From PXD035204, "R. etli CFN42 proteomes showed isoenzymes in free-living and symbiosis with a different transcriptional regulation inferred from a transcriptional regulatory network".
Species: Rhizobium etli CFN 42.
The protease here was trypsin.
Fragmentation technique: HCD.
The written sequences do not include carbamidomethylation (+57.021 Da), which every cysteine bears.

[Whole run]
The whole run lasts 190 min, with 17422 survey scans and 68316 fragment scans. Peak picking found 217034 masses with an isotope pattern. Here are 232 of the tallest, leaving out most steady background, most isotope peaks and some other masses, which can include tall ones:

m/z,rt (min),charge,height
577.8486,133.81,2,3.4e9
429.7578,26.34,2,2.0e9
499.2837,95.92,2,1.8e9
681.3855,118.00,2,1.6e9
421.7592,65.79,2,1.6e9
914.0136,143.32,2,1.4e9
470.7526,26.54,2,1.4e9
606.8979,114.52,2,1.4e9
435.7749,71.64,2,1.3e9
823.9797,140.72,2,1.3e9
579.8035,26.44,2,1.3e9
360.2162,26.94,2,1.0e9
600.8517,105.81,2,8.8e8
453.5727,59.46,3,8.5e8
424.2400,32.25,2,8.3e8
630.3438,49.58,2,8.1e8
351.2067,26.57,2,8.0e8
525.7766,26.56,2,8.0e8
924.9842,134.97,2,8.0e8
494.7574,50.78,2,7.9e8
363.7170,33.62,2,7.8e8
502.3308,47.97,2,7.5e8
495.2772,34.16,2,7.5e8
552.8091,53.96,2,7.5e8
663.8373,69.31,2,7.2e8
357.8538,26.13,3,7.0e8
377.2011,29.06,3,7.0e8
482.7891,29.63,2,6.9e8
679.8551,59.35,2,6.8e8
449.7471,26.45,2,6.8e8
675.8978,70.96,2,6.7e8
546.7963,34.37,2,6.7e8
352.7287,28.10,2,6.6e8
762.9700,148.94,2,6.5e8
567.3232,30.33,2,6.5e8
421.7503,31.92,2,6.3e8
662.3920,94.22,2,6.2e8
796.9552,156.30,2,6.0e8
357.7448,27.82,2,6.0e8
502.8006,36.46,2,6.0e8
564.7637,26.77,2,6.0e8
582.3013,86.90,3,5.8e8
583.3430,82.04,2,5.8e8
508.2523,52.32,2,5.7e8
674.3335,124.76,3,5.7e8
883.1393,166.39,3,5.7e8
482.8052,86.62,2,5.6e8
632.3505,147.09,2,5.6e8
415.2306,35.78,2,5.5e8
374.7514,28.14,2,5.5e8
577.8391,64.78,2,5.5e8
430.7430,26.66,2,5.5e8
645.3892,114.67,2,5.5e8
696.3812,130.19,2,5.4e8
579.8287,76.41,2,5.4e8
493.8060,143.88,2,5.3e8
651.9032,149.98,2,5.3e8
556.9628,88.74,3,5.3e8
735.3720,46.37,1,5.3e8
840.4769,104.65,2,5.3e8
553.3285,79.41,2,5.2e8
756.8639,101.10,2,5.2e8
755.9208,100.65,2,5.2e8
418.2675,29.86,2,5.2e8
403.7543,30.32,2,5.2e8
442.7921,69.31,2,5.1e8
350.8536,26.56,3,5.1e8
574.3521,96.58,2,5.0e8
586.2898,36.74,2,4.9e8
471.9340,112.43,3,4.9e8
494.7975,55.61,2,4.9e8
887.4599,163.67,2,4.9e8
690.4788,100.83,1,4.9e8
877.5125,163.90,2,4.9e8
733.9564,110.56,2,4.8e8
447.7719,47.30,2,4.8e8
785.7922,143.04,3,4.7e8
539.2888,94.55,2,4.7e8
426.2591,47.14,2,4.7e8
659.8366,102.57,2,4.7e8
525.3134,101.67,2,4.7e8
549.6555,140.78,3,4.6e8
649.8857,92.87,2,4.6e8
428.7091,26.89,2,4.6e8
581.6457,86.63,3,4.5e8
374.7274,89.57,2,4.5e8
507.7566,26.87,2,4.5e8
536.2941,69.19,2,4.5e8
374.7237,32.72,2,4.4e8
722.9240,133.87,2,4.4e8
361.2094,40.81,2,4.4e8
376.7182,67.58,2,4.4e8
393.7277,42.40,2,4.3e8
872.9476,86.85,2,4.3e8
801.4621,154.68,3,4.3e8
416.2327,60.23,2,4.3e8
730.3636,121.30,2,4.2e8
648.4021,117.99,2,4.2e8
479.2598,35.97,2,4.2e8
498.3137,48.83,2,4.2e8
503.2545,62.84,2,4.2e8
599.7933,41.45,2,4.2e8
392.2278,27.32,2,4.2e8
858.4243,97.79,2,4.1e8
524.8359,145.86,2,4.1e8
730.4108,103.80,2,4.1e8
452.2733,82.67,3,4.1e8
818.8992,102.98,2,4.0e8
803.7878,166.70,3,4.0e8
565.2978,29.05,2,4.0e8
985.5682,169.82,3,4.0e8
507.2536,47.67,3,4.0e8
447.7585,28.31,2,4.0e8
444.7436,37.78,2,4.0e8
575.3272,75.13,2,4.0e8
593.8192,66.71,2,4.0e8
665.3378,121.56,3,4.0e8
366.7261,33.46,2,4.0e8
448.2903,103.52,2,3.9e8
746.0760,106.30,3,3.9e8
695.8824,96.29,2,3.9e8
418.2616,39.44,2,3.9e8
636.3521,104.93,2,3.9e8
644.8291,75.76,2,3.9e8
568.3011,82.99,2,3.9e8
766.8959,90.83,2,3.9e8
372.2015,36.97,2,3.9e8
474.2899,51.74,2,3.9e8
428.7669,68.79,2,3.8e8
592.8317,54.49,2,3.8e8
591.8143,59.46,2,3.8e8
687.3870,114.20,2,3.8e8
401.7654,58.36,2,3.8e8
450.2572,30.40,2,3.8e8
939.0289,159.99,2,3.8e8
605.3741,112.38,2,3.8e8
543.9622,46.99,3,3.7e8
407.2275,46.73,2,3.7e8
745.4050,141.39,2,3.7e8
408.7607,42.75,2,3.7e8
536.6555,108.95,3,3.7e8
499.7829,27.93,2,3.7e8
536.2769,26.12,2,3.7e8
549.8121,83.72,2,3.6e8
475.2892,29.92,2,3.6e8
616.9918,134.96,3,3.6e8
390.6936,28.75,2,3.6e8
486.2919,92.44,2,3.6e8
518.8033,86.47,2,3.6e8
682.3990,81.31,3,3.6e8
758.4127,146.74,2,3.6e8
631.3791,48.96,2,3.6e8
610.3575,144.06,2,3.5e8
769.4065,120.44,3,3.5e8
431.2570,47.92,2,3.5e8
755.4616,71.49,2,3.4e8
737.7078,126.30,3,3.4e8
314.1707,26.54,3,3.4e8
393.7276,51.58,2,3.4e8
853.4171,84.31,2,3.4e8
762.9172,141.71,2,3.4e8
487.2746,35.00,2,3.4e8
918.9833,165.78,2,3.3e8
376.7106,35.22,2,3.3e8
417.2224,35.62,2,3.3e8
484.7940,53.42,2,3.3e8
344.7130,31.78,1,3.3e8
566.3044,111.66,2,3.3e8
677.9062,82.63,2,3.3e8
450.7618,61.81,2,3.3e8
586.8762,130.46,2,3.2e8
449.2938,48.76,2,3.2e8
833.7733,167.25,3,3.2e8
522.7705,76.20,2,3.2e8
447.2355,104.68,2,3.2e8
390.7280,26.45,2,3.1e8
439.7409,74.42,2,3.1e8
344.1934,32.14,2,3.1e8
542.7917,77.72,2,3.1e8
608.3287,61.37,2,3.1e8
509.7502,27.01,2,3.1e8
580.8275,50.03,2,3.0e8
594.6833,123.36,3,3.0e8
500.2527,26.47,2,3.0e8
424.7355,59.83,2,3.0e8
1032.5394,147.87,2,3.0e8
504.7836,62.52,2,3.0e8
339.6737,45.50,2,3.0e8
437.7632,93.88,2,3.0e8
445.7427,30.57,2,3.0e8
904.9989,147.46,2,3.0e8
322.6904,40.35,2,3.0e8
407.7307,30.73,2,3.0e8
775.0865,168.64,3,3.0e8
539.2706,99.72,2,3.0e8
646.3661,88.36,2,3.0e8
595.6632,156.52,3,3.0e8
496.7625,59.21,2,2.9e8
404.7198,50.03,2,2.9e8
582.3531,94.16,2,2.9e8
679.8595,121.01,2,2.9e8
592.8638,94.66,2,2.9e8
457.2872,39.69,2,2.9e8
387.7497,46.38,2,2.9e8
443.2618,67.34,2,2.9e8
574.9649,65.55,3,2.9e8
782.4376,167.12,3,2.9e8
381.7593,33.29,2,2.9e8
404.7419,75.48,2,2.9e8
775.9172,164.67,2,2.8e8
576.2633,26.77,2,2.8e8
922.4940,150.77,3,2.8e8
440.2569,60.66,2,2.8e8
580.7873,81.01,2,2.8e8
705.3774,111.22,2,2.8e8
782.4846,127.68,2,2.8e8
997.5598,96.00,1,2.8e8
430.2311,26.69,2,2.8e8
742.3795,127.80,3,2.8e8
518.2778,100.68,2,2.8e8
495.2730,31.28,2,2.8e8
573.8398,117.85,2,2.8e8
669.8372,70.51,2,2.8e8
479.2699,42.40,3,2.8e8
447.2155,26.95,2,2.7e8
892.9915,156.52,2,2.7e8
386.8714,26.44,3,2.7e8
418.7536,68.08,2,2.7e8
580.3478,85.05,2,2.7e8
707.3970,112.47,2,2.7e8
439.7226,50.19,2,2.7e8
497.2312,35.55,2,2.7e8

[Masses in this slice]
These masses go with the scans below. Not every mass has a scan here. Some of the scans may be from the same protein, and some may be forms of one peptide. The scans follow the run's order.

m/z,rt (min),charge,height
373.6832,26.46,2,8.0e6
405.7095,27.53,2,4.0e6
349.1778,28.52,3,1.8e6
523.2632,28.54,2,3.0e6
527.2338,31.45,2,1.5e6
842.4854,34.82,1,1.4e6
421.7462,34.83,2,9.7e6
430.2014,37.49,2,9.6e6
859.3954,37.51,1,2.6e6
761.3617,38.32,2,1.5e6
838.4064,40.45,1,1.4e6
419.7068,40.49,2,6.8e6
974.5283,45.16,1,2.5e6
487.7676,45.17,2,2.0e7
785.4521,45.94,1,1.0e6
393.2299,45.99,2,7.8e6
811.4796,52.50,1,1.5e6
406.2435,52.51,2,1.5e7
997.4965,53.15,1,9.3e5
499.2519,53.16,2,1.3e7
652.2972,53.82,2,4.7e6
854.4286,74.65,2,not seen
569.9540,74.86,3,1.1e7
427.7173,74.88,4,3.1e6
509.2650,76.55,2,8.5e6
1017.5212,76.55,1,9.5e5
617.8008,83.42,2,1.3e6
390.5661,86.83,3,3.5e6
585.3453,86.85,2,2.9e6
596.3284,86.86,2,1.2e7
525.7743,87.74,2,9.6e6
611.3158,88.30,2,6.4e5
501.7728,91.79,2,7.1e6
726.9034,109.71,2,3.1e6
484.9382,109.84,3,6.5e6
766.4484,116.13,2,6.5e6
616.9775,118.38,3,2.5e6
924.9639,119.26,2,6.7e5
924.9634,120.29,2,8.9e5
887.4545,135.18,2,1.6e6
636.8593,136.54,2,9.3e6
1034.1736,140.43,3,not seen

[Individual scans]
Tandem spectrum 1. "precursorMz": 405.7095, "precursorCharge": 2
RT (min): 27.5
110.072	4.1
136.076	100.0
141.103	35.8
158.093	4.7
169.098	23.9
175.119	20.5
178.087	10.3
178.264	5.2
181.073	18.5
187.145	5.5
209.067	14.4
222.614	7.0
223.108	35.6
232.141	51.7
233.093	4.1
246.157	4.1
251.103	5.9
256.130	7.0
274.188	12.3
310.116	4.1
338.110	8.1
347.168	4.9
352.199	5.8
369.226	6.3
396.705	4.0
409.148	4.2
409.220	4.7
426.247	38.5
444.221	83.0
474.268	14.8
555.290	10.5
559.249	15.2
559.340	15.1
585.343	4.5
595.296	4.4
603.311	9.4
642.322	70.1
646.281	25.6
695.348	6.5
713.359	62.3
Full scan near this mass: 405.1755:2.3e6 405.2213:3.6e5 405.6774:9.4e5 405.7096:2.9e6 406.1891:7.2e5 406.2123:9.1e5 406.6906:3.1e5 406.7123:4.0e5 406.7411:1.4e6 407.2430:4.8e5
Identified fragments: 141.103 [a2] | 158.093 [y1-NH3] | 169.098 [b2] | 175.119 [y1] | 256.130 [b3] | 352.199 [y3-NH3] | 369.226 [y3] | 396.705 [parent-H2O^2] | 409.220 [y4-NH3] | 426.247 [y4] | 555.290 [y5] | 642.322 [y6] | 695.348 [y7-H2O] | 713.359 [y7]
Candidates: {"PASEGPPR": "99%"}

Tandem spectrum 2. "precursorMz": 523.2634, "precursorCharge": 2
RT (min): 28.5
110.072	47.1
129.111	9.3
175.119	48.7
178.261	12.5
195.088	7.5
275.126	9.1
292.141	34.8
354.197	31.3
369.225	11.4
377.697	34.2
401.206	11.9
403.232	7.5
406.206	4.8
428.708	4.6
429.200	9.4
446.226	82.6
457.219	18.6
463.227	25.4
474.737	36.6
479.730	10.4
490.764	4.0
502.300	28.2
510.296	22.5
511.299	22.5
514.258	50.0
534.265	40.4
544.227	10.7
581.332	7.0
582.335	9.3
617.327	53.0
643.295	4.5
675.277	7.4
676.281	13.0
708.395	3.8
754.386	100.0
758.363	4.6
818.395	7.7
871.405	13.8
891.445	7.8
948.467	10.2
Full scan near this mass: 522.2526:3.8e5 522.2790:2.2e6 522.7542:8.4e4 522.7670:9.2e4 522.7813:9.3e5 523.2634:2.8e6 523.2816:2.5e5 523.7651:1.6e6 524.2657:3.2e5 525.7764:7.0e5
Identified fragments: 110.072 [immonium H] | 175.119 [y1] | 195.088 [internal-GH] | 275.126 [internal-HH] | 292.141 [b3] | 377.697 [y6^2] | 401.206 [a4] | 403.232 [y3] | 429.200 [b4] | 446.226 [y7^2] | 474.737 [y8^2] | 502.300 [y4] | 514.258 [parent-H2O^2] | 544.227 [b5] | 617.327 [y5] | 643.295 [b6] | 754.386 [y6] | 871.405 [b8] | 891.445 [y7] | 948.467 [y8]
Candidates: {"PGHHDVLDR": "99%"}

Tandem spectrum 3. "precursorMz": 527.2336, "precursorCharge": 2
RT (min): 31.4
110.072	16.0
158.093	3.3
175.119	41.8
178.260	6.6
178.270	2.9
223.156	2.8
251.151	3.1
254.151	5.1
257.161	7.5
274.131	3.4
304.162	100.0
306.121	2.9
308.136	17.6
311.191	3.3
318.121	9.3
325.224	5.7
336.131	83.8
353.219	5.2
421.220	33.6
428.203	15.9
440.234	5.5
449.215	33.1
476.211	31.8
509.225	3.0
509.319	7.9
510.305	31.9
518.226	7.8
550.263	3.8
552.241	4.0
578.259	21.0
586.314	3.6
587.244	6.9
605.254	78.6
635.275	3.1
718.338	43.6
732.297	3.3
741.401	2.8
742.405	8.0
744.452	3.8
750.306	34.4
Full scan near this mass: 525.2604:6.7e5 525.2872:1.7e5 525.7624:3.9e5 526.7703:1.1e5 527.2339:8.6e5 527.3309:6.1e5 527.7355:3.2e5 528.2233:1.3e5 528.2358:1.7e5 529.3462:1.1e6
Identified fragments: 110.072 [immonium H] | 158.093 [y1-NH3] | 175.119 [y1] | 223.156 [internal-HI-CO] | 251.151 [internal-HI] | 304.162 [y2] | 308.136 [a3] | 318.121 [b3-H2O] | 336.131 [b3] | 421.220 [a4] | 428.203 [y7^2] | 449.215 [b4] | 476.211 [y4] | 518.226 [parent-H2O^2] | 550.263 [a5] | 578.259 [b5] | 587.244 [y5-H2O] | 605.254 [y5] | 635.275 [b6] | 718.338 [y6] | 732.297 [b7-H2O] | 750.306 [b7]
Candidates: {"[Gln->pyro-Glu]-QSHIEGDER": "99%"}

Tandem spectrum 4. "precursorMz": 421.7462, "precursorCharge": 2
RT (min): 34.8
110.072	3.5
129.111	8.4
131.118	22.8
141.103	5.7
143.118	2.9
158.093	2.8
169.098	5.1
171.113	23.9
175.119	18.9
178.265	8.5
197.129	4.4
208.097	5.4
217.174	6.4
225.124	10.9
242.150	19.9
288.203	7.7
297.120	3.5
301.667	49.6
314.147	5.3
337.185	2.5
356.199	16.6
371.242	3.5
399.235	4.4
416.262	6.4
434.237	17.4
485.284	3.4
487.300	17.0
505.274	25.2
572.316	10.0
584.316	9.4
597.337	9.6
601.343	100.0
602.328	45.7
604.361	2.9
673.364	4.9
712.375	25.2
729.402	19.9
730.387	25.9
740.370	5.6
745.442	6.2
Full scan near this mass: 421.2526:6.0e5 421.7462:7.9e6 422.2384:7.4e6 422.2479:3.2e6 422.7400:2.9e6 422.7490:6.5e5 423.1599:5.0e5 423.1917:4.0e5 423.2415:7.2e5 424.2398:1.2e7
Identified fragments: 158.093 [y1-NH3] | 175.119 [y1] | 225.124 [b2-NH3] | 242.150 [b2] | 288.203 [y2] | 314.147 [internal-QNA] | 399.235 [y3-NH3] | 416.262 [y3] | 487.300 [y4] | 584.316 [y5-NH3] | 601.343 [y5] | 712.375 [y6-NH3] | 729.402 [y6]
Candidates: {"LQNAQLR": "99%"}
Further peaks fit a co-eluting peptide: LGAPAGTTR/2 at m/z 422.24, with 171.113 [b2] | 434.237 [y4] | 505.274 [y5] | 602.328 [y6] | 673.364 [y7] | 730.387 [y8]

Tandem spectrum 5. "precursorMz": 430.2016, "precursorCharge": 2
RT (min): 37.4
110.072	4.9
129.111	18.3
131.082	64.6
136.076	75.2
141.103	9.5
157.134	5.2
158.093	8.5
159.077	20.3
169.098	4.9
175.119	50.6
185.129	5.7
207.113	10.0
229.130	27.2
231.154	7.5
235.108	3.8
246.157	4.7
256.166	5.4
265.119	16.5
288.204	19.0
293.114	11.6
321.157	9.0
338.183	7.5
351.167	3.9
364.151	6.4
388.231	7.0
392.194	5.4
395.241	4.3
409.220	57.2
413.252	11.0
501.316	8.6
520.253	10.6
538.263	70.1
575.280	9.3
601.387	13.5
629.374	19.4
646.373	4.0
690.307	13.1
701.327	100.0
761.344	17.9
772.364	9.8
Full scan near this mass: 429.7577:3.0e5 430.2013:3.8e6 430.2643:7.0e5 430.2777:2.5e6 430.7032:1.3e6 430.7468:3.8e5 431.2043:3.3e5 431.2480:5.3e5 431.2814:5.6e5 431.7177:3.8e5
Identified fragments: 131.082 [a2] | 136.076 [immonium Y] | 158.093 [y1-NH3] | 159.077 [b2] | 175.119 [y1] | 207.113 [internal-AY-CO] | 235.108 [internal-AY] | 265.119 [internal-YE-CO] | 293.114 [internal-YE] | 321.157 [y2-NH3] | 338.183 [y2] | 351.167 [y5^2] | 364.151 [internal-AYE] | 392.194 [y3-NH3] | 409.220 [y3] | 520.253 [y4-H2O] | 538.263 [y4] | 701.327 [y5] | 772.364 [y6]
Candidates: {"SAYEAYR": "99%"}

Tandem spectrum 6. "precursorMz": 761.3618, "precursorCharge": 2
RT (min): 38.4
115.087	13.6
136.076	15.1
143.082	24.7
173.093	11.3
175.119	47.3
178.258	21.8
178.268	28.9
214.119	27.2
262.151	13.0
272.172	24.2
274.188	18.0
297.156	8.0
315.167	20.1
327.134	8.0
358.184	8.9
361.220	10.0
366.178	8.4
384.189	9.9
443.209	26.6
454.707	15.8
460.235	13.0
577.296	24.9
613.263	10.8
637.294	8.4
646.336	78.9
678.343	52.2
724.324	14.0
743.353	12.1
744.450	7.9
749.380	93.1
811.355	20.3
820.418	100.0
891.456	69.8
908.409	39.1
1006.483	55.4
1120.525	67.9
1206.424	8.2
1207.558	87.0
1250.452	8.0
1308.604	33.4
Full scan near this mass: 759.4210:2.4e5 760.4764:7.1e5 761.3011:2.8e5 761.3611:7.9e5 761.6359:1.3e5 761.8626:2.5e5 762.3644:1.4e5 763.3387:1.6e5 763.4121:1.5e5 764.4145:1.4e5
Identified fragments: 115.087 [a2] | 143.082 [b2] | 173.093 [internal-AT] | 175.119 [y1] | 214.119 [b3] | 262.151 [y2] | 297.156 [b4-H2O] | 315.167 [b4] | 361.220 [y3] | 384.189 [b5-H2O] | 577.296 [y5] | 613.263 [b7-H2O] | 678.343 [y6] | 749.380 [y7] | 820.418 [y8] | 891.456 [y9] | 1006.483 [y10] | 1120.525 [y11] | 1207.558 [y12] | 1308.604 [y13]
Candidates: {"AAATSNDAAATSEVSR": "99%"}

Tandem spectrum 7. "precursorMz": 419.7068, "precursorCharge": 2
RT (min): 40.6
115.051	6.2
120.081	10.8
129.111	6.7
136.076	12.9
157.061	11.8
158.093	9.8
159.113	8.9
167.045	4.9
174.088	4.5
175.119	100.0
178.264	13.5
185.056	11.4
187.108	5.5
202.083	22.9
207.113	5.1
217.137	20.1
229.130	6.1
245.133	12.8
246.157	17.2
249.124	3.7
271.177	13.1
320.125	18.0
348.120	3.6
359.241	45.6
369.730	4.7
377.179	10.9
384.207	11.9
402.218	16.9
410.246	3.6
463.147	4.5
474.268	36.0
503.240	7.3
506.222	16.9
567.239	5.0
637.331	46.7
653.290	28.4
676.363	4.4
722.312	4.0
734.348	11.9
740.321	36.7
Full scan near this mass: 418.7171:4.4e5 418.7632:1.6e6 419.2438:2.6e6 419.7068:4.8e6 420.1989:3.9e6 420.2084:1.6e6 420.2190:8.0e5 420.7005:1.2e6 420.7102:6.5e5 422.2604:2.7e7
Identified fragments: 136.076 [immonium Y] | 158.093 [y1-NH3] | 174.088 [a2] | 175.119 [y1] | 185.056 [b2-NH3] | 202.083 [b2] | 229.130 [y2-NH3] | 246.157 [y2] | 348.120 [b3-NH3] | 359.241 [y3] | 463.147 [b4-NH3] | 474.268 [y4] | 506.222 [internal-NYDI] | 637.331 [y5] | 734.348 [y6-NH3]
Candidates: {"SNYDIAR": "99%"}

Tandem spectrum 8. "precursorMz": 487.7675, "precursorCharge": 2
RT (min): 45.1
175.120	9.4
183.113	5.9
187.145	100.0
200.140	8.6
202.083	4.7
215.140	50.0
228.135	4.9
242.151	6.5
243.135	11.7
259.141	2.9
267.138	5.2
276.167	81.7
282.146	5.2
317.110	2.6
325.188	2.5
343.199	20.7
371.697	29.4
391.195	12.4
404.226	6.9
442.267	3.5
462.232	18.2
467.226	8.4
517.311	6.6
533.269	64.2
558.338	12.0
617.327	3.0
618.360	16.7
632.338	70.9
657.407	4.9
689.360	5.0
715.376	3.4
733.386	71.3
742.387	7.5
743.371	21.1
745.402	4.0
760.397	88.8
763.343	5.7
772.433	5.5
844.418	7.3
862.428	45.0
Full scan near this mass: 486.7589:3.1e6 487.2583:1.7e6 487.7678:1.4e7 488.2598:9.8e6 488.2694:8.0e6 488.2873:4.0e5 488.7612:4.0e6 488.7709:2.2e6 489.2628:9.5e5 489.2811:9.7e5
Identified fragments: 175.120 [y1] | 187.145 [a2] | 200.140 [internal-QV-CO] | 215.140 [b2] | 228.135 [internal-QV] | 242.151 [internal-LQ] | 259.141 [y2-NH3] | 267.138 [y5^2] | 276.167 [y2] | 325.188 [b3-H2O] | 343.199 [b3] | 371.697 [y7-H2O^2] | 391.195 [y3] | 442.267 [b4] | 462.232 [y4] | 533.269 [y5] | 632.338 [y6] | 742.387 [y7-H2O] | 743.371 [y7-NH3] | 760.397 [y7]
Candidates: {"TLQVAADTR": "99%"}
Further peaks fit a co-eluting peptide: IEDTLQTR/2 at m/z 488.26, with 243.135 [b2] | 404.226 [y3] | 517.311 [y4] | 618.360 [y5] | 733.386 [y6] | 862.428 [y7]

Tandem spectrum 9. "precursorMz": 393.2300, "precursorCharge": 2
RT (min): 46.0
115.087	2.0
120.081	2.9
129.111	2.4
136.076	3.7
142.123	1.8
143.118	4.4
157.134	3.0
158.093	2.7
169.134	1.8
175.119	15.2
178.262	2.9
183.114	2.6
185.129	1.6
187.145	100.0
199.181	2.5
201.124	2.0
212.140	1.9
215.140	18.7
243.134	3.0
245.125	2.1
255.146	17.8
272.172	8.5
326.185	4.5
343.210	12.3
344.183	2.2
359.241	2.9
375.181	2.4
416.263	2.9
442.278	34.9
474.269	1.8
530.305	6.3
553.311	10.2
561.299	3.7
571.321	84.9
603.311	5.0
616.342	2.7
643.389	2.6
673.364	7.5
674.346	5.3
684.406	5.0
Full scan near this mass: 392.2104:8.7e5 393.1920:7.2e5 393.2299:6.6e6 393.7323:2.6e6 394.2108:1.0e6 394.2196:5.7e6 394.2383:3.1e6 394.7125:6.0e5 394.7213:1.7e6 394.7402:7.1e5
Identified fragments: 158.093 [y1-NH3] | 175.119 [y1] | 187.145 [a2] | 215.140 [b2] | 243.134 [internal-LE] | 255.146 [y2-NH3] | 272.172 [y2] | 326.185 [y3-NH3] | 343.210 [y3] | 344.183 [b3] | 442.278 [y4] | 553.311 [y5-H2O] | 571.321 [y5] | 684.406 [y6]
Candidates: {"TLEVAPR": "99%"}

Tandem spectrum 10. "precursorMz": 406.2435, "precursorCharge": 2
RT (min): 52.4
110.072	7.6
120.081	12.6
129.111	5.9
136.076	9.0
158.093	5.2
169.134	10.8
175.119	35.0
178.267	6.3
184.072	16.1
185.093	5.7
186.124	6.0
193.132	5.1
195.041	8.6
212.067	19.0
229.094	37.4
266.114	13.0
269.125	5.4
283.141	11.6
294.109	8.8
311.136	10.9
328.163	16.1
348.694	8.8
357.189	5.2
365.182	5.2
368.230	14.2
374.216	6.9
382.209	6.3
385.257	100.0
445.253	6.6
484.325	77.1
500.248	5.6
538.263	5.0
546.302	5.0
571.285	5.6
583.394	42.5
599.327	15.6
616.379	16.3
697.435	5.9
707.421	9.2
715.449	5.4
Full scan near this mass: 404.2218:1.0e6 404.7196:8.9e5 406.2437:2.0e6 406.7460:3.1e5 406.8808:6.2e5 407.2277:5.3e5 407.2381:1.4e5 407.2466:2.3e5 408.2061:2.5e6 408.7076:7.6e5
Identified fragments: 158.093 [y1-NH3] | 175.119 [y1] | 212.067 [b2-NH3] | 229.094 [b2] | 311.136 [b3-NH3] | 328.163 [b3] | 368.230 [y3-NH3] | 385.257 [y3] | 484.325 [y4] | 583.394 [y5] | 697.435 [y6]
Candidates: {"NNVVPLR": "99%"}

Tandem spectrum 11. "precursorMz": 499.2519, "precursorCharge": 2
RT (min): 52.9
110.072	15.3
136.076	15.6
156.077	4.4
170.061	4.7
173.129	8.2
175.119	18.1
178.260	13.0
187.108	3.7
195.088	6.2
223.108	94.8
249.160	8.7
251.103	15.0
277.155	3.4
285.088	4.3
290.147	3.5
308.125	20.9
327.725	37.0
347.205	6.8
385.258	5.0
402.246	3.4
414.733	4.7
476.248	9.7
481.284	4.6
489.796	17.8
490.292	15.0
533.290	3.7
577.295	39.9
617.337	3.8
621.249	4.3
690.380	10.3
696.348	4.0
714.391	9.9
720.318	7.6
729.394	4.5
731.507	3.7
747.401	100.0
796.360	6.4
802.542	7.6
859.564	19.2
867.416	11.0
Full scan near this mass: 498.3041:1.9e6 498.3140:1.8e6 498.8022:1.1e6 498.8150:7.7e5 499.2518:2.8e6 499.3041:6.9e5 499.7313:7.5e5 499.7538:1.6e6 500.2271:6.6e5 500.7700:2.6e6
Identified fragments: 136.076 [immonium Y] | 175.119 [y1] | 223.108 [a2] | 251.103 [b2] | 308.125 [b3] | 347.205 [y3] | 476.248 [y4] | 577.295 [y5] | 690.380 [y6] | 729.394 [y7-H2O] | 747.401 [y7]
Candidates: {"SYGLTEATR": "99%"}
Further peaks fit a co-eluting peptide: MGNYMVQR/2 at m/z 499.73, with 402.246 [y3] | 533.290 [y4] | 696.348 [y5] | 867.416 [y7]

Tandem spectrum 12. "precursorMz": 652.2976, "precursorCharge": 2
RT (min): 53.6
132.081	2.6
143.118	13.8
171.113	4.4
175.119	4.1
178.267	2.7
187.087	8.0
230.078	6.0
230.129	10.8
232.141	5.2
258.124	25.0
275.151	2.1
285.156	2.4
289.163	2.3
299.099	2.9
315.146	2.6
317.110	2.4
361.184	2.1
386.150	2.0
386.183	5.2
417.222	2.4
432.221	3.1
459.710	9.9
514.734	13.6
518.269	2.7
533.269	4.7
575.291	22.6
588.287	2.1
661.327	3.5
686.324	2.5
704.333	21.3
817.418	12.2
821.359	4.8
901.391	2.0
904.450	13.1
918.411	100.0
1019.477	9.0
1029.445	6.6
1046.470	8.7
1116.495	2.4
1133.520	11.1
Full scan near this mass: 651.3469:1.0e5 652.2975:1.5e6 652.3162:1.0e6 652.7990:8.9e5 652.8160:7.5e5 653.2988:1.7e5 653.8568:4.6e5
Identified fragments: 175.119 [y1] | 230.129 [a2] | 232.141 [y2] | 258.124 [b2] | 315.146 [internal-WQ] | 361.184 [y3] | 386.150 [internal-QPC] | 386.183 [b3] | 432.221 [y4] | 459.710 [y8^2] | 514.734 [y9-H2O^2] | 533.269 [y5] | 661.327 [y6] | 821.359 [y7] | 901.391 [y8-NH3] | 918.411 [y8] | 1029.445 [y9-NH3] | 1046.470 [y9]
Candidates: {"AWQPCQTAEGR": "99%"}
Further peaks fit a co-eluting peptide: GINDSLEGTQNR/2 at m/z 652.32, with 171.113 [b2] | 285.156 [b3] | 289.163 [y2] | 417.222 [y3] | 518.269 [y4] | 575.291 [y5] | 704.333 [y6] | 817.418 [y7] | 904.450 [y8] | 1019.477 [y9] | 1133.520 [y10]

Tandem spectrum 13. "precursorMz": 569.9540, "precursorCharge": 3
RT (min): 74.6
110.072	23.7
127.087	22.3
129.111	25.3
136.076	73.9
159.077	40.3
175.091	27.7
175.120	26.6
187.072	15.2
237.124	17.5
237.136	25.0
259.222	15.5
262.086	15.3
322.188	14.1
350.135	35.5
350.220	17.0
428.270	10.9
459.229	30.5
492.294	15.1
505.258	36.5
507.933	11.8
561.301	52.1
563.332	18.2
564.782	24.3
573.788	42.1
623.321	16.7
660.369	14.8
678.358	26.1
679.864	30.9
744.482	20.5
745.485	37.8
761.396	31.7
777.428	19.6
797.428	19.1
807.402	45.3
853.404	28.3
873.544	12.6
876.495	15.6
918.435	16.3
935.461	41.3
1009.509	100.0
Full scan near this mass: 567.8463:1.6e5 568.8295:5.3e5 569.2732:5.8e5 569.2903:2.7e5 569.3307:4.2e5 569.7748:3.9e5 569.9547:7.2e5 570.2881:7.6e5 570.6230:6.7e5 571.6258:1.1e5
Identified fragments: 110.072 [immonium H] | 136.076 [immonium Y] | 159.077 [a2] | 175.120 [y1] | 187.072 [b2] | 237.136 [internal-VH] | 350.135 [b3] | 350.220 [internal-LVH] | 505.258 [y9^2] | 507.933 [y13^3] | 561.301 [y5] | 564.782 [y10-H2O^2] | 573.788 [y10^2] | 623.321 [y11^2] | 660.369 [y6] | 679.864 [y12^2] | 761.396 [y13^2] | 797.428 [y7] | 1009.509 [y9]
Candidates: {"DAYLVHPDHVTVGER": "99%"}
Further peaks fit a co-eluting peptide: AMQEDAAVFR/2 at m/z 569.27, with 322.188 [y2] | 492.294 [y4] | 563.332 [y5] | 678.358 [y6] | 807.402 [y7] | 935.461 [y8]

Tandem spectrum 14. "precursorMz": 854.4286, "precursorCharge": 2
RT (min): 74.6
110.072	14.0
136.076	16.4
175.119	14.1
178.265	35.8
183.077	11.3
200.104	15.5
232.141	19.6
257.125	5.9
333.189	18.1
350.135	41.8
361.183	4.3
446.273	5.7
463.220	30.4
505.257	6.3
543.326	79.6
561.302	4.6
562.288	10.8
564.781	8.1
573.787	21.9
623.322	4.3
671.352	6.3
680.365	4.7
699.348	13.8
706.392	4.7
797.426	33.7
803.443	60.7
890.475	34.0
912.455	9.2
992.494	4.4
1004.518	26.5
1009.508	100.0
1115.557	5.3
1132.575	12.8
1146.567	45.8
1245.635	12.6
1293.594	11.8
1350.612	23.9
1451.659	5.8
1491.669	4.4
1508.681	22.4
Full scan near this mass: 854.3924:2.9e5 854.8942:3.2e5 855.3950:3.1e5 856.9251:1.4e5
Same neutral mass as scan 13, in a different charge state and at about the same time. Shared peaks include that scan's b3, y1, y5, y7, y9, y9^2, y10^2 and y11^2.
Identified fragments: 110.072 [immonium H] | 136.076 [immonium Y] | 175.119 [y1] | 350.135 [b3] | 361.183 [y3] | 463.220 [b4] | 505.257 [y9^2] | 561.302 [y5] | 562.288 [b5] | 564.781 [y10-H2O^2] | 573.787 [y10^2] | 623.322 [y11^2] | 671.352 [y12-NH3^2] | 699.348 [b6] | 797.426 [y7] | 912.455 [y8] | 1009.508 [y9] | 1146.567 [y10] | 1245.635 [y11]
Candidates: {"DAYLVHPDHVTVGER": "99%"}

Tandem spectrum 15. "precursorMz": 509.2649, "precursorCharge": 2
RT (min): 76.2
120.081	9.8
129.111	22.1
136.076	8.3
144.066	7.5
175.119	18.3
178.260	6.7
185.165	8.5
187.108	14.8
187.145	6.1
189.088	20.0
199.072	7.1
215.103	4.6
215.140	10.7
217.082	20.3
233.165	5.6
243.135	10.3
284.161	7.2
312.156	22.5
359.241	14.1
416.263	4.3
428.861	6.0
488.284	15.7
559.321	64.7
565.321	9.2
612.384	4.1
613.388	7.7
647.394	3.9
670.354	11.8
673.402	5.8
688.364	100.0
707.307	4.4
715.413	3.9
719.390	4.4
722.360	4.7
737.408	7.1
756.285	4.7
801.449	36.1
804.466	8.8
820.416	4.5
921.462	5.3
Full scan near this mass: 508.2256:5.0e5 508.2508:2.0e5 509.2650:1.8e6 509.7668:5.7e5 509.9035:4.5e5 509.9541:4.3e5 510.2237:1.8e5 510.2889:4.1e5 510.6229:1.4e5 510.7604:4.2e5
Identified fragments: 175.119 [y1] | 187.145 [internal-TI-CO] | 189.088 [a2] | 199.072 [b2-H2O] | 215.140 [internal-TI] | 217.082 [b2] | 243.135 [internal-IE] | 312.156 [b3-H2O] | 359.241 [y3] | 488.284 [y4] | 559.321 [y5] | 670.354 [y6-H2O] | 688.364 [y6] | 801.449 [y7]
Candidates: {"DTIEAEALR": "99%"}

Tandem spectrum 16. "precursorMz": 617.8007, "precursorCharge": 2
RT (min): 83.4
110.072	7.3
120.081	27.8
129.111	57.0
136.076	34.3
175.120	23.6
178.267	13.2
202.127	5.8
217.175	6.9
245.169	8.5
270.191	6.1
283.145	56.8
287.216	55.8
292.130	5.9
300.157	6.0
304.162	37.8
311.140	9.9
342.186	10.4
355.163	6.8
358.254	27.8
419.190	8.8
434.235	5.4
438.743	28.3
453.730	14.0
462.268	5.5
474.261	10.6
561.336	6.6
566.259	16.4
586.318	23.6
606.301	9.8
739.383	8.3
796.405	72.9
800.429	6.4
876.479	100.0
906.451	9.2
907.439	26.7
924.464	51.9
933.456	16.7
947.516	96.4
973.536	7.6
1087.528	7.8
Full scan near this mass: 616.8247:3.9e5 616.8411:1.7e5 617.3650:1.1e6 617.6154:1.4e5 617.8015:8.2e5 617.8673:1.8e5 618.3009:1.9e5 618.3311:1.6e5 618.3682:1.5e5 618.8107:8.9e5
Identified fragments: 175.120 [y1] | 462.268 [y4] | 561.336 [y5]
Candidates: {"DAEEDLVVTSR selected as M+1": "40%"}

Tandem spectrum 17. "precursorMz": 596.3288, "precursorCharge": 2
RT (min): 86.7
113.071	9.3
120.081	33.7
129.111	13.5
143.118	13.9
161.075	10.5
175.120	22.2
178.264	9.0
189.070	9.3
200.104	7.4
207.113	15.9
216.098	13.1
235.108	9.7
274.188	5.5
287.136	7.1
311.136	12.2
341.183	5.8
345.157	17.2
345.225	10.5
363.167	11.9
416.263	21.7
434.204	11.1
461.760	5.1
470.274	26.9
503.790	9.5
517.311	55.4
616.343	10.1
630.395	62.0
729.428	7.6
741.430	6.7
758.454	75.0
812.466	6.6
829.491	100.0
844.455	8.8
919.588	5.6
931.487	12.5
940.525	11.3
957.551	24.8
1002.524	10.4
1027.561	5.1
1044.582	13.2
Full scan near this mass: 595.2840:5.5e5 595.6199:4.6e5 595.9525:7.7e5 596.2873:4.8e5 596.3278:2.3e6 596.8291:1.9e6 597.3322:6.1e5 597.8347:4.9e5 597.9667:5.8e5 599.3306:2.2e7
Identified fragments: 120.081 [immonium F] | 175.120 [y1] | 200.104 [internal-QA] | 207.113 [a2] | 216.098 [internal-SQ] | 235.108 [b2] | 274.188 [y2] | 287.136 [internal-SQA] | 345.157 [b3-H2O] | 345.225 [y3] | 363.167 [b3] | 416.263 [y4] | 434.204 [b4] | 470.274 [y9-H2O^2] | 517.311 [y5] | 630.395 [y6] | 741.430 [y7-NH3] | 758.454 [y7] | 812.466 [y8-NH3] | 829.491 [y8] | 940.525 [y9-NH3] | 957.551 [y9] | 1027.561 [y10-NH3] | 1044.582 [y10]
Candidates: {"FSQAQLTAAVR": "99%"}
Further peaks fit a co-eluting peptide: GMASDIEIQAR/2 at m/z 595.80, with 189.070 [b2] | 616.343 [y5] | 729.428 [y6] | 844.455 [y7] | 931.487 [y8] | 1002.524 [y9]

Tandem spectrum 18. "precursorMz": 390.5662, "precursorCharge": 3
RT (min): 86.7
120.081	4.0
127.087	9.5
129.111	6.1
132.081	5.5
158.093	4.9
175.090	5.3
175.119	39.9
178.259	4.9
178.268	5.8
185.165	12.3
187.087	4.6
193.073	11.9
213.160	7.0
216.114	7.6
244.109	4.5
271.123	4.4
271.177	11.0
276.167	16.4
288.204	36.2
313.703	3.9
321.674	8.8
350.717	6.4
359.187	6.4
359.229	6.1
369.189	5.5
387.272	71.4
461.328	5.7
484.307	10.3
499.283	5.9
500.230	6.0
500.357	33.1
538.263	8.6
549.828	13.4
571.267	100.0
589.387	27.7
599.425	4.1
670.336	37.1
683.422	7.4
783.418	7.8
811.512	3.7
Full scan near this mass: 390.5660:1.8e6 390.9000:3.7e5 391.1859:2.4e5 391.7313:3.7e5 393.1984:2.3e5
Identified fragments: 158.093 [y1-NH3] | 175.090 [a2] | 175.119 [y1] | 185.165 [internal-VL-CO] | 213.160 [internal-VL] | 271.177 [y2-NH3] | 288.204 [y2] | 359.187 [b3] | 369.189 [internal-RPD] | 387.272 [y3] | 484.307 [y8^2] | 500.230 [internal-MRPD] | 500.357 [y4] | 549.828 [y9^2] | 571.267 [b5] | 599.425 [y5] | 670.336 [b6] | 783.418 [b7] | 811.512 [y7]
Candidates: {"AMRPDVLVIR": "99%"}

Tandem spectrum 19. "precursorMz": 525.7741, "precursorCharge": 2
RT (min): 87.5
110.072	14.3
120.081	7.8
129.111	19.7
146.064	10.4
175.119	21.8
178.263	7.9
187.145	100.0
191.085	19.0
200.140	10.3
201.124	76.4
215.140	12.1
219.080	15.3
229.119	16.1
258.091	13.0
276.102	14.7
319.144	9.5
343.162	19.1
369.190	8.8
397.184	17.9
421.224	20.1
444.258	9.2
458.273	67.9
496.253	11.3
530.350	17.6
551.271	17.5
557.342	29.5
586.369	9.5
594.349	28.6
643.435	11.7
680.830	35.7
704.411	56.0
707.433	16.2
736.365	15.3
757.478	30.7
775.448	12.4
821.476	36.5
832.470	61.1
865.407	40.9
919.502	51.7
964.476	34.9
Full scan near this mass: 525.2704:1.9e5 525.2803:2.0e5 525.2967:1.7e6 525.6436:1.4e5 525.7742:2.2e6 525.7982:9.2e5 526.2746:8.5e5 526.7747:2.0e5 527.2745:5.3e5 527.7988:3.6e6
Identified fragments: 120.081 [immonium F] | 175.119 [y1] | 191.085 [a2] | 219.080 [b2] | 258.091 [b3-H2O] | 276.102 [b3] | 458.273 [y4] | 557.342 [y5] | 704.411 [y6] | 775.448 [y7] | 832.470 [y8] | 919.502 [y9]
Candidates: {"MSGAFVPSVR": "99%"}

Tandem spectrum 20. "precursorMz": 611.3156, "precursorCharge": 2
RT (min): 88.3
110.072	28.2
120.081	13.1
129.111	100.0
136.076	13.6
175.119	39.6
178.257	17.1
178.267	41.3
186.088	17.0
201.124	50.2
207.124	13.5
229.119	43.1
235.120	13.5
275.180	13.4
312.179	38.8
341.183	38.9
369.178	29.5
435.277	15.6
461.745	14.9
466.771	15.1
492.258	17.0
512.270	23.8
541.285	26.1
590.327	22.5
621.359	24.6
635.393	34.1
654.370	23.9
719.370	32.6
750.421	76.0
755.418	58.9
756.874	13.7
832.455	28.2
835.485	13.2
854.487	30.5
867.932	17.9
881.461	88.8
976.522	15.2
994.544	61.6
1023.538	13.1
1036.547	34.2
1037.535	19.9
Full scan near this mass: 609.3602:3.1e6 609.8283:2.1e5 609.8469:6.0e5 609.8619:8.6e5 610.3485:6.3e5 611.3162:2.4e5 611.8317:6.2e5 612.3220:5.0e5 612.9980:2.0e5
Identified fragments: 120.081 [immonium F] | 175.119 [y1] | 186.088 [b2] | 590.327 [y6] | 719.370 [y7] | 832.455 [y8] | 1036.547 [y10]
Candidates: {"GQGFLETTVGGR": "90%"}

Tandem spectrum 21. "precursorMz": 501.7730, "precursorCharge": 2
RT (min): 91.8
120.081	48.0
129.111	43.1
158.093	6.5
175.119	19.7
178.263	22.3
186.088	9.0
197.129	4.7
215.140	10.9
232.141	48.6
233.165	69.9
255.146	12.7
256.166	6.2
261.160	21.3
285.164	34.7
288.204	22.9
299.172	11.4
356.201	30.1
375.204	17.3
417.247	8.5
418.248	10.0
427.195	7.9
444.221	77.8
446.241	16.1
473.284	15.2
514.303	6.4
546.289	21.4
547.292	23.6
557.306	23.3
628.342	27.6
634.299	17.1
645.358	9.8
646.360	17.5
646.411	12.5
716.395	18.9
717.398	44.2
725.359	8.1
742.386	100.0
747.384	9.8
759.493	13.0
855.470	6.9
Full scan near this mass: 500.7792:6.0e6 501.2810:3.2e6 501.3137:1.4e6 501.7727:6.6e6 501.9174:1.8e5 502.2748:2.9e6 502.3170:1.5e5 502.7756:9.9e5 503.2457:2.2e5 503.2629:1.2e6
Identified fragments: 120.081 [immonium F] | 158.093 [y1-NH3] | 175.119 [y1] | 186.088 [internal-NA] | 232.141 [y2] | 233.165 [a2] | 261.160 [b2] | 299.172 [internal-LNA] | 375.204 [b3] | 418.248 [a4] | 427.195 [y4-NH3] | 444.221 [y4] | 446.241 [b4] | 557.306 [y5] | 628.342 [y6] | 725.359 [y7-NH3] | 742.386 [y7] | 855.470 [y8]
Candidates: {"FLNAIPDGR": "99%"}

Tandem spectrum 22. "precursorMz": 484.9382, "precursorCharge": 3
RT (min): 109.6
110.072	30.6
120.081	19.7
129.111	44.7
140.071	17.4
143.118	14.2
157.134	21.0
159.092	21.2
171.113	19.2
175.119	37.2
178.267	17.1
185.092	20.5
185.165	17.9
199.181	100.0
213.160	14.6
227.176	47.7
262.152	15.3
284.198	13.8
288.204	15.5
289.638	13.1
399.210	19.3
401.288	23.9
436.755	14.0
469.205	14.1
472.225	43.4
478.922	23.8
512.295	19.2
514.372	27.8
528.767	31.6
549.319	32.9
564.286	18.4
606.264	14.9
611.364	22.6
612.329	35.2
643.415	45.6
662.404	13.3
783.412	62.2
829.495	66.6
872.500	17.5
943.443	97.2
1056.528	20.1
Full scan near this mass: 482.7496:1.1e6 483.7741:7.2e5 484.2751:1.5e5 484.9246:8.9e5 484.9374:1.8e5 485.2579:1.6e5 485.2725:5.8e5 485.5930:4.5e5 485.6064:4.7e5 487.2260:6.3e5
Identified fragments: 110.072 [immonium H] | 143.118 [internal-VA-CO] | 171.113 [internal-VA] | 175.119 [y1] | 185.165 [internal-IV-CO] | 199.181 [a2] | 213.160 [internal-IV] | 227.176 [b2] | 262.152 [y2] | 284.198 [internal-IVA] | 399.210 [y3] | 472.225 [y8^2] | 512.295 [y4] | 528.767 [y9^2] | 564.286 [y10^2] | 611.364 [y5] | 783.412 [y7] | 943.443 [y8] | 1056.528 [y9]
Candidates: {"IIVAICGDVLHSR": "99%"}

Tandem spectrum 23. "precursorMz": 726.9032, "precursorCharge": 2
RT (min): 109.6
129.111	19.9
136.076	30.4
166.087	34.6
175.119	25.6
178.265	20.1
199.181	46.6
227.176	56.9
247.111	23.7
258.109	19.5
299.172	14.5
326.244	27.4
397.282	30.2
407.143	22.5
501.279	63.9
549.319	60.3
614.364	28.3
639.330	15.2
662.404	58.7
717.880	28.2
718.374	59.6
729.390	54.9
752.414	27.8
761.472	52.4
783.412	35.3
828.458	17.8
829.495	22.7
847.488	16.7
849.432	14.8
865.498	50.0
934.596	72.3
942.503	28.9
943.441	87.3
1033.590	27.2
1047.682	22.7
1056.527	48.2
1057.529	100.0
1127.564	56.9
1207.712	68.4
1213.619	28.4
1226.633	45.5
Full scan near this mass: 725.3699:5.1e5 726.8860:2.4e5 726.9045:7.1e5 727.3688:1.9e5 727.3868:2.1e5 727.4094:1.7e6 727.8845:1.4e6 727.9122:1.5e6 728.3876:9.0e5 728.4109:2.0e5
Same neutral mass as scan 22, at another charge and at about the same time. The peaks in common include scan 22's b2, y1, y7, y8 and y9.
Identified fragments: 175.119 [y1] | 199.181 [a2] | 227.176 [b2] | 326.244 [b3] | 397.282 [b4] | 783.412 [y7] | 943.441 [y8] | 1056.527 [y9] | 1127.564 [y10] | 1226.633 [y11]
Candidates: {"IIVAICGDVLHSR": "99%"}
Further peaks fit a co-eluting peptide: AGIGVDNVDIPAASR/2 at m/z 727.88, with 299.172 [b4] | 501.279 [y5] | 614.364 [y6] | 729.390 [y7] | 828.458 [y8] | 942.503 [y9] | 1057.529 [y10] | 1213.619 [y12]

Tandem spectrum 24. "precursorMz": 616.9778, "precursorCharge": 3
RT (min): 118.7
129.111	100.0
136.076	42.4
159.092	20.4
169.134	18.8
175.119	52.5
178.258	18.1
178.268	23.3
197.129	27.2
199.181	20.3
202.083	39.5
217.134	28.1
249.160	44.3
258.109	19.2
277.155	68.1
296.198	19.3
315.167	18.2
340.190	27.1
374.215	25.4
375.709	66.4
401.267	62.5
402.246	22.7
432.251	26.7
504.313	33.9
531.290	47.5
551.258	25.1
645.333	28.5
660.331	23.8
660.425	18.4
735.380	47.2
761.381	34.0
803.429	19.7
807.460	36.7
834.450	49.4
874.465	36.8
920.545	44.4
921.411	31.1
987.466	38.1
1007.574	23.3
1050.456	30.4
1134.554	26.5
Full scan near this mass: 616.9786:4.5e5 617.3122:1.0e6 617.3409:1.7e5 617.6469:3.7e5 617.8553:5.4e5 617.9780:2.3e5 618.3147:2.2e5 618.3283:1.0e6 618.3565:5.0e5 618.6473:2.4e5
Identified fragments: 136.076 [immonium Y] | 175.119 [y1] | 249.160 [a2] | 258.109 [internal-EGA] | 277.155 [b2] | 296.198 [internal-VPV] | 531.290 [y5] | 660.331 [y6] | 761.381 [y7] | 921.411 [y8] | 1050.456 [y9]
Candidates: {"IYVPVVQECTEGAVER": "90%"}

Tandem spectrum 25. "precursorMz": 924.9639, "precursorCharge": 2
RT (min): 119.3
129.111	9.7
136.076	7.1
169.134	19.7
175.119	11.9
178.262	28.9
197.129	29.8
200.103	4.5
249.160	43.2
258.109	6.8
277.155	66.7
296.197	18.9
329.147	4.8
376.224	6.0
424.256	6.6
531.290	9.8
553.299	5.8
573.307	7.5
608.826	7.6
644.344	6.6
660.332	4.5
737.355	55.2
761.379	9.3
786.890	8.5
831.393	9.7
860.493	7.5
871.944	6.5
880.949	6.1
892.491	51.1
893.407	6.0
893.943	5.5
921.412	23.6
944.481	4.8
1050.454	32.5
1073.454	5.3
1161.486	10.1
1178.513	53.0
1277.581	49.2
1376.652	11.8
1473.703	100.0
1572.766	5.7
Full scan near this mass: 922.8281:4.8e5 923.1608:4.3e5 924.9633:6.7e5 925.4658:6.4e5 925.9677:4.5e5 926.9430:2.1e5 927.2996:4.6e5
The same neutral mass as scan 24, in a different charge state. Recurring here: that scan's b2, y1, y5, y6, y7, y8 and y9.
Identified fragments: 136.076 [immonium Y] | 169.134 [internal-VP-CO] | 175.119 [y1] | 197.129 [internal-VP] | 249.160 [a2] | 258.109 [internal-QE] | 277.155 [b2] | 296.197 [internal-VPV] | 376.224 [b3] | 424.256 [internal-PVVQ] | 531.290 [y5] | 553.299 [internal-PVVQE] | 660.332 [y6] | 737.355 [y13^2] | 761.379 [y7] | 786.890 [y14^2] | 921.412 [y8] | 1050.454 [y9] | 1161.486 [y10-NH3] | 1178.513 [y10] | 1277.581 [y11] | 1376.652 [y12] | 1473.703 [y13] | 1572.766 [y14]
Candidates: {"IYVPVVQECTEGAVER": "99%"}

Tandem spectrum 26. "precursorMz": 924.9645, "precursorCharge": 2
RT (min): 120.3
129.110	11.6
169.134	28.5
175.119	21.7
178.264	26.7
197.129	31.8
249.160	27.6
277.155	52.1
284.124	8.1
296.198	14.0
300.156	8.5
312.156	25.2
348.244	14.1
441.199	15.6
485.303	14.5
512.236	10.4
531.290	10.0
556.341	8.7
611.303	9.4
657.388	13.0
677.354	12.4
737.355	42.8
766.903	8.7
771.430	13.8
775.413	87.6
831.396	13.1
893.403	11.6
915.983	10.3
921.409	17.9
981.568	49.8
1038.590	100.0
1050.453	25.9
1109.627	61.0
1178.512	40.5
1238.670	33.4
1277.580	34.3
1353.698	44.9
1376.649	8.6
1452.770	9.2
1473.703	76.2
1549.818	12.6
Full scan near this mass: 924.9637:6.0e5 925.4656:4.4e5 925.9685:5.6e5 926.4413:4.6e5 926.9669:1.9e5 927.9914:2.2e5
Same precursor as scan 25. The peaks in common include scan 25's y5, y8, y9, y10, y11, y12, y13 and y13^2.
Identified fragments: 175.119 [y1] | 249.160 [a2] | 277.155 [b2] | 296.198 [internal-VPV] | 300.156 [internal-AVE] | 531.290 [y5] | 737.355 [y13^2] | 921.409 [y8] | 1050.453 [y9] | 1178.512 [y10] | 1277.580 [y11] | 1376.649 [y12] | 1473.703 [y13]
Candidates: {"IYVPVVQECTEGAVER": "99%"}

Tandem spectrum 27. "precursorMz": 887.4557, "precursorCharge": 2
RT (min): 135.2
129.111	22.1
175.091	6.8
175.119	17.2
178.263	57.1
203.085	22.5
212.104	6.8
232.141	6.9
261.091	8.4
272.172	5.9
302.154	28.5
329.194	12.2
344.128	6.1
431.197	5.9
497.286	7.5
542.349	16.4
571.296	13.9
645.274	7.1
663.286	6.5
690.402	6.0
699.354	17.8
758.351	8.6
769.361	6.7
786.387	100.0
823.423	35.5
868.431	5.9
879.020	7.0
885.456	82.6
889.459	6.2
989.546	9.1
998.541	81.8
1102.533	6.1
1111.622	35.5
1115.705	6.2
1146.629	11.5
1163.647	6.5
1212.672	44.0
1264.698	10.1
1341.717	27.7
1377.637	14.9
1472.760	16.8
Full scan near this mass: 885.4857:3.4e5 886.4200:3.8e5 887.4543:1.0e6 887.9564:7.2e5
Identified fragments: 175.091 [a2] | 175.119 [y1] | 203.085 [b2] | 261.091 [internal-ME] | 272.172 [y2] | 302.154 [b3] | 329.194 [y3] | 431.197 [internal-AVME] | 571.296 [y5] | 645.274 [b6-H2O] | 663.286 [b6] | 699.354 [y6] | 769.361 [y7-NH3] | 786.387 [y7] | 868.431 [y8-NH3] | 885.456 [y8] | 889.459 [b8] | 998.541 [y9] | 1111.622 [y10] | 1212.672 [y11] | 1341.717 [y12] | 1472.760 [y13]
Candidates: {"MAVMETLLVSQNQGPR": "99%"}

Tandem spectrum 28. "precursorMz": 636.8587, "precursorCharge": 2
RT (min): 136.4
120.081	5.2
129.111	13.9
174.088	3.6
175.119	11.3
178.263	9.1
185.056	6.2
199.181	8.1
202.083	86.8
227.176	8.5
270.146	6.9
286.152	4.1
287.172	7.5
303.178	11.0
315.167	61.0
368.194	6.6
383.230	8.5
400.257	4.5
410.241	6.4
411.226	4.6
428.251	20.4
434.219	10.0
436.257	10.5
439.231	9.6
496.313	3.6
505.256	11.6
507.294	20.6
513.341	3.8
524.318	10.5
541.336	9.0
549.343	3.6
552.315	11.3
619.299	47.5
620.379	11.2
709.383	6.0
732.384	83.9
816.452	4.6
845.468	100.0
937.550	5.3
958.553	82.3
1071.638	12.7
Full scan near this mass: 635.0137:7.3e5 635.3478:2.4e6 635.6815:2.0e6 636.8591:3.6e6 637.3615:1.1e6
Identified fragments: 174.088 [a2] | 175.119 [y1] | 185.056 [b2-NH3] | 199.181 [internal-IL-CO] | 202.083 [b2] | 227.176 [internal-IL] | 286.152 [y3-NH3] | 287.172 [a3] | 303.178 [y3] | 315.167 [b3] | 400.257 [a4] | 410.241 [b4-H2O] | 411.226 [b4-NH3] | 428.251 [b4] | 434.219 [y4] | 505.256 [y5] | 513.341 [a5] | 541.336 [b5] | 619.299 [y6] | 732.384 [y7] | 845.468 [y8] | 958.553 [y9] | 1071.638 [y10]
Candidates: {"SNILLLNAMGAR": "99%"}

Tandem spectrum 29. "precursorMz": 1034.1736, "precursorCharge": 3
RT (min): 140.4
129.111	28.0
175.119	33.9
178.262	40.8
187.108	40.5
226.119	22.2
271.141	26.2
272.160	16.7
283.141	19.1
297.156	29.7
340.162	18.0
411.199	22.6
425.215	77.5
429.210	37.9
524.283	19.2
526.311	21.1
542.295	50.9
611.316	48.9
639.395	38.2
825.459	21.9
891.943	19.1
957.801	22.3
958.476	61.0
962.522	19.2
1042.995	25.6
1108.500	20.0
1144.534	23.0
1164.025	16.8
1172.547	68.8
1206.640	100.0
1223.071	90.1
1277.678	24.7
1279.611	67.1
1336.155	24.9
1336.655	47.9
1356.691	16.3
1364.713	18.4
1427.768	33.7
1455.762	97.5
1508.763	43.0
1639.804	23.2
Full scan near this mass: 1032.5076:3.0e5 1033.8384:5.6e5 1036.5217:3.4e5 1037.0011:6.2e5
Identified fragments: 175.119 [y1] | 271.141 [b3] | 272.160 [internal-SAL] | 340.162 [b4-H2O] | 411.199 [b5-H2O] | 429.210 [b5] | 524.283 [b6-H2O] | 526.311 [y4] | 542.295 [b6] | 639.395 [y5] | 825.459 [y7] | 962.522 [y8] | 1042.995 [y20^2] | 1164.025 [y23-NH3^2] | 1172.547 [y23^2] | 1206.640 [y10] | 1223.071 [y24^2] | 1277.678 [y11] | 1279.611 [y25^2] | 1336.155 [y26^2] | 1336.655 [y26^2 isotope] | 1364.713 [y12] | 1508.763 [y14] | 1639.804 [y15]
Candidates: {"AAQSALITGAMSTDAAMGSSAPFHADIHTLR selected as M+1": "99%"}

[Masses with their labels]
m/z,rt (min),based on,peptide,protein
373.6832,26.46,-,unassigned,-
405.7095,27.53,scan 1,PASEGPPR,Uncharacterized protein (Q8KLE9)
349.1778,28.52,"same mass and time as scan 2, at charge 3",PGHHDVLDR,2-deoxyglucose-6-phosphate phosphatase protein (Q2K9Y7)
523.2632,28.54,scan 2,PGHHDVLDR,2-deoxyglucose-6-phosphate phosphatase protein (Q2K9Y7)
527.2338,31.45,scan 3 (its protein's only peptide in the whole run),[Gln->pyro-Glu]-QSHIEGDER,hutHe1 (rests on one peptide)
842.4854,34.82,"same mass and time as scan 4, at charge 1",LQNAQLR,Uncharacterized protein (Q8KLE9)
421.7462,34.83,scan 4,LQNAQLR,Uncharacterized protein (Q8KLE9)
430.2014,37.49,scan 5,SAYEAYR,Hypothetical conserved membrane protein (Q2K792)
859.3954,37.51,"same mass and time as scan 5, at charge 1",SAYEAYR,Hypothetical conserved membrane protein (Q2K792)
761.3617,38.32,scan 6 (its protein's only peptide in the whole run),AAATSNDAAATSEVSR,Hypothetical conserved protein (Q2K993) (rests on one peptide)
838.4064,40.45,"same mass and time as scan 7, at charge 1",SNYDIAR,Hypothetical conserved membrane protein (Q2K792)
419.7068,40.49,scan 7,SNYDIAR,Hypothetical conserved membrane protein (Q2K792)
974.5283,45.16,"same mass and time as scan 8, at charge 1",TLQVAADTR,Hypothetical conserved membrane protein (Q2K792)
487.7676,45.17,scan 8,TLQVAADTR,Hypothetical conserved membrane protein (Q2K792)
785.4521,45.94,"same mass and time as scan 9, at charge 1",TLEVAPR,Uncharacterized protein (Q8KLE9)
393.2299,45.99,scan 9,TLEVAPR,Uncharacterized protein (Q8KLE9)
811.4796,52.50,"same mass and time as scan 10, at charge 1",NNVVPLR,Hypothetical conserved membrane protein (Q2K792)
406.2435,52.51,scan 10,NNVVPLR,Hypothetical conserved membrane protein (Q2K792)
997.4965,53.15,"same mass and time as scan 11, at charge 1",SYGLTEATR,Hypothetical conserved membrane protein (Q2K792)
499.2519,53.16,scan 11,SYGLTEATR,Hypothetical conserved membrane protein (Q2K792)
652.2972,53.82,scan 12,AWQPCQTAEGR,2-deoxyglucose-6-phosphate phosphatase protein (Q2K9Y7)
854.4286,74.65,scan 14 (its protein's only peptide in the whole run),DAYLVHPDHVTVGER,Hypothetical conserved protein (Q2KBK2) (rests on one peptide)
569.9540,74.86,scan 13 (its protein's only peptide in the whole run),DAYLVHPDHVTVGER,Hypothetical conserved protein (Q2KBK2) (rests on one peptide)
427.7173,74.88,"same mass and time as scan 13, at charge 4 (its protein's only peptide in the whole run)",DAYLVHPDHVTVGER,Hypothetical conserved protein (Q2KBK2) (rests on one peptide)
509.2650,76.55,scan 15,DTIEAEALR,Hypothetical conserved membrane protein (Q2K792)
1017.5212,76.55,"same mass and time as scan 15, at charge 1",DTIEAEALR,Hypothetical conserved membrane protein (Q2K792)
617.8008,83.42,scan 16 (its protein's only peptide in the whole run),DAEEDLVVTSR selected as M+1 (only a guess),"Hypothetical conserved protein (Q2K993), if the peptide is right (rests on one peptide)"
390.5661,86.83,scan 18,AMRPDVLVIR,pyrB
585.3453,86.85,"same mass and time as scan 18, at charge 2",AMRPDVLVIR,pyrB
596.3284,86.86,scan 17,FSQAQLTAAVR,Hypothetical conserved membrane protein (Q2K792)
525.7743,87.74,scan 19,MSGAFVPSVR,pyrB
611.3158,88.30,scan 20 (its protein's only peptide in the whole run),GQGFLETTVGGR,"Probable transcriptional regulator protein, AraC family (Q2K717) (rests on one peptide)"
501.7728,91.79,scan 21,FLNAIPDGR,2-deoxyglucose-6-phosphate phosphatase protein (Q2K9Y7)
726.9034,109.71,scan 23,IIVAICGDVLHSR,pyrB
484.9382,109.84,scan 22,IIVAICGDVLHSR,pyrB
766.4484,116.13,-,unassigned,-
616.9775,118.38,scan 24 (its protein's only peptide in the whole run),IYVPVVQECTEGAVER,Hypothetical conserved protein (Q2JYD6) (rests on one peptide)
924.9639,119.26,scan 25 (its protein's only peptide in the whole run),IYVPVVQECTEGAVER,Hypothetical conserved protein (Q2JYD6) (rests on one peptide)
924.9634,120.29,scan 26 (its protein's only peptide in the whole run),IYVPVVQECTEGAVER,Hypothetical conserved protein (Q2JYD6) (rests on one peptide)
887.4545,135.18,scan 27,MAVMETLLVSQNQGPR,pyrB
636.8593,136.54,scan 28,SNILLLNAMGAR,pyrB
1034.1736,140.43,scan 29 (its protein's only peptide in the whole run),AAQSALITGAMSTDAAMGSSAPFHADIHTLR selected as M+1,hutHe1 (rests on one peptide)

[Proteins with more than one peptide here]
- Scans 1, 4 and 9: 3 peptides of Uncharacterized protein (RHE_PD00264, Q8KLE9). These scans cover residues 53-60, 120-126 and 165-171 of its 179 residues.
- Scans 2, 12 and 21: 3 peptides of 2-deoxyglucose-6-phosphate phosphatase protein (RHE_CH01546, Q2K9Y7). These scans cover residues 2-10, 98-106 and 206-216 of its 222 residues.
- Scans 3 and 29: 2 peptides of Histidine ammonia-lyase (hutHe1, Q2K067). These scans cover residues 214-244 and 267-275 of its 511 residues.
- Scans 5, 7, 8, 10, 11, 15 and 17: 7 peptides of Hypothetical conserved membrane protein (RHE_CH02518, Q2K792). These scans cover residues 158-177, 279-287, 305-313, 386-399 and 403-409 of its 488 residues.
- Scans 18, 19, 22, 23, 27 and 28: 5 peptides of Aspartate carbamoyltransferase catalytic subunit (pyrB, Q2K9P5). These scans cover residues 100-109, 158-170, 174-185, 230-239 and 297-312 of its 318 residues.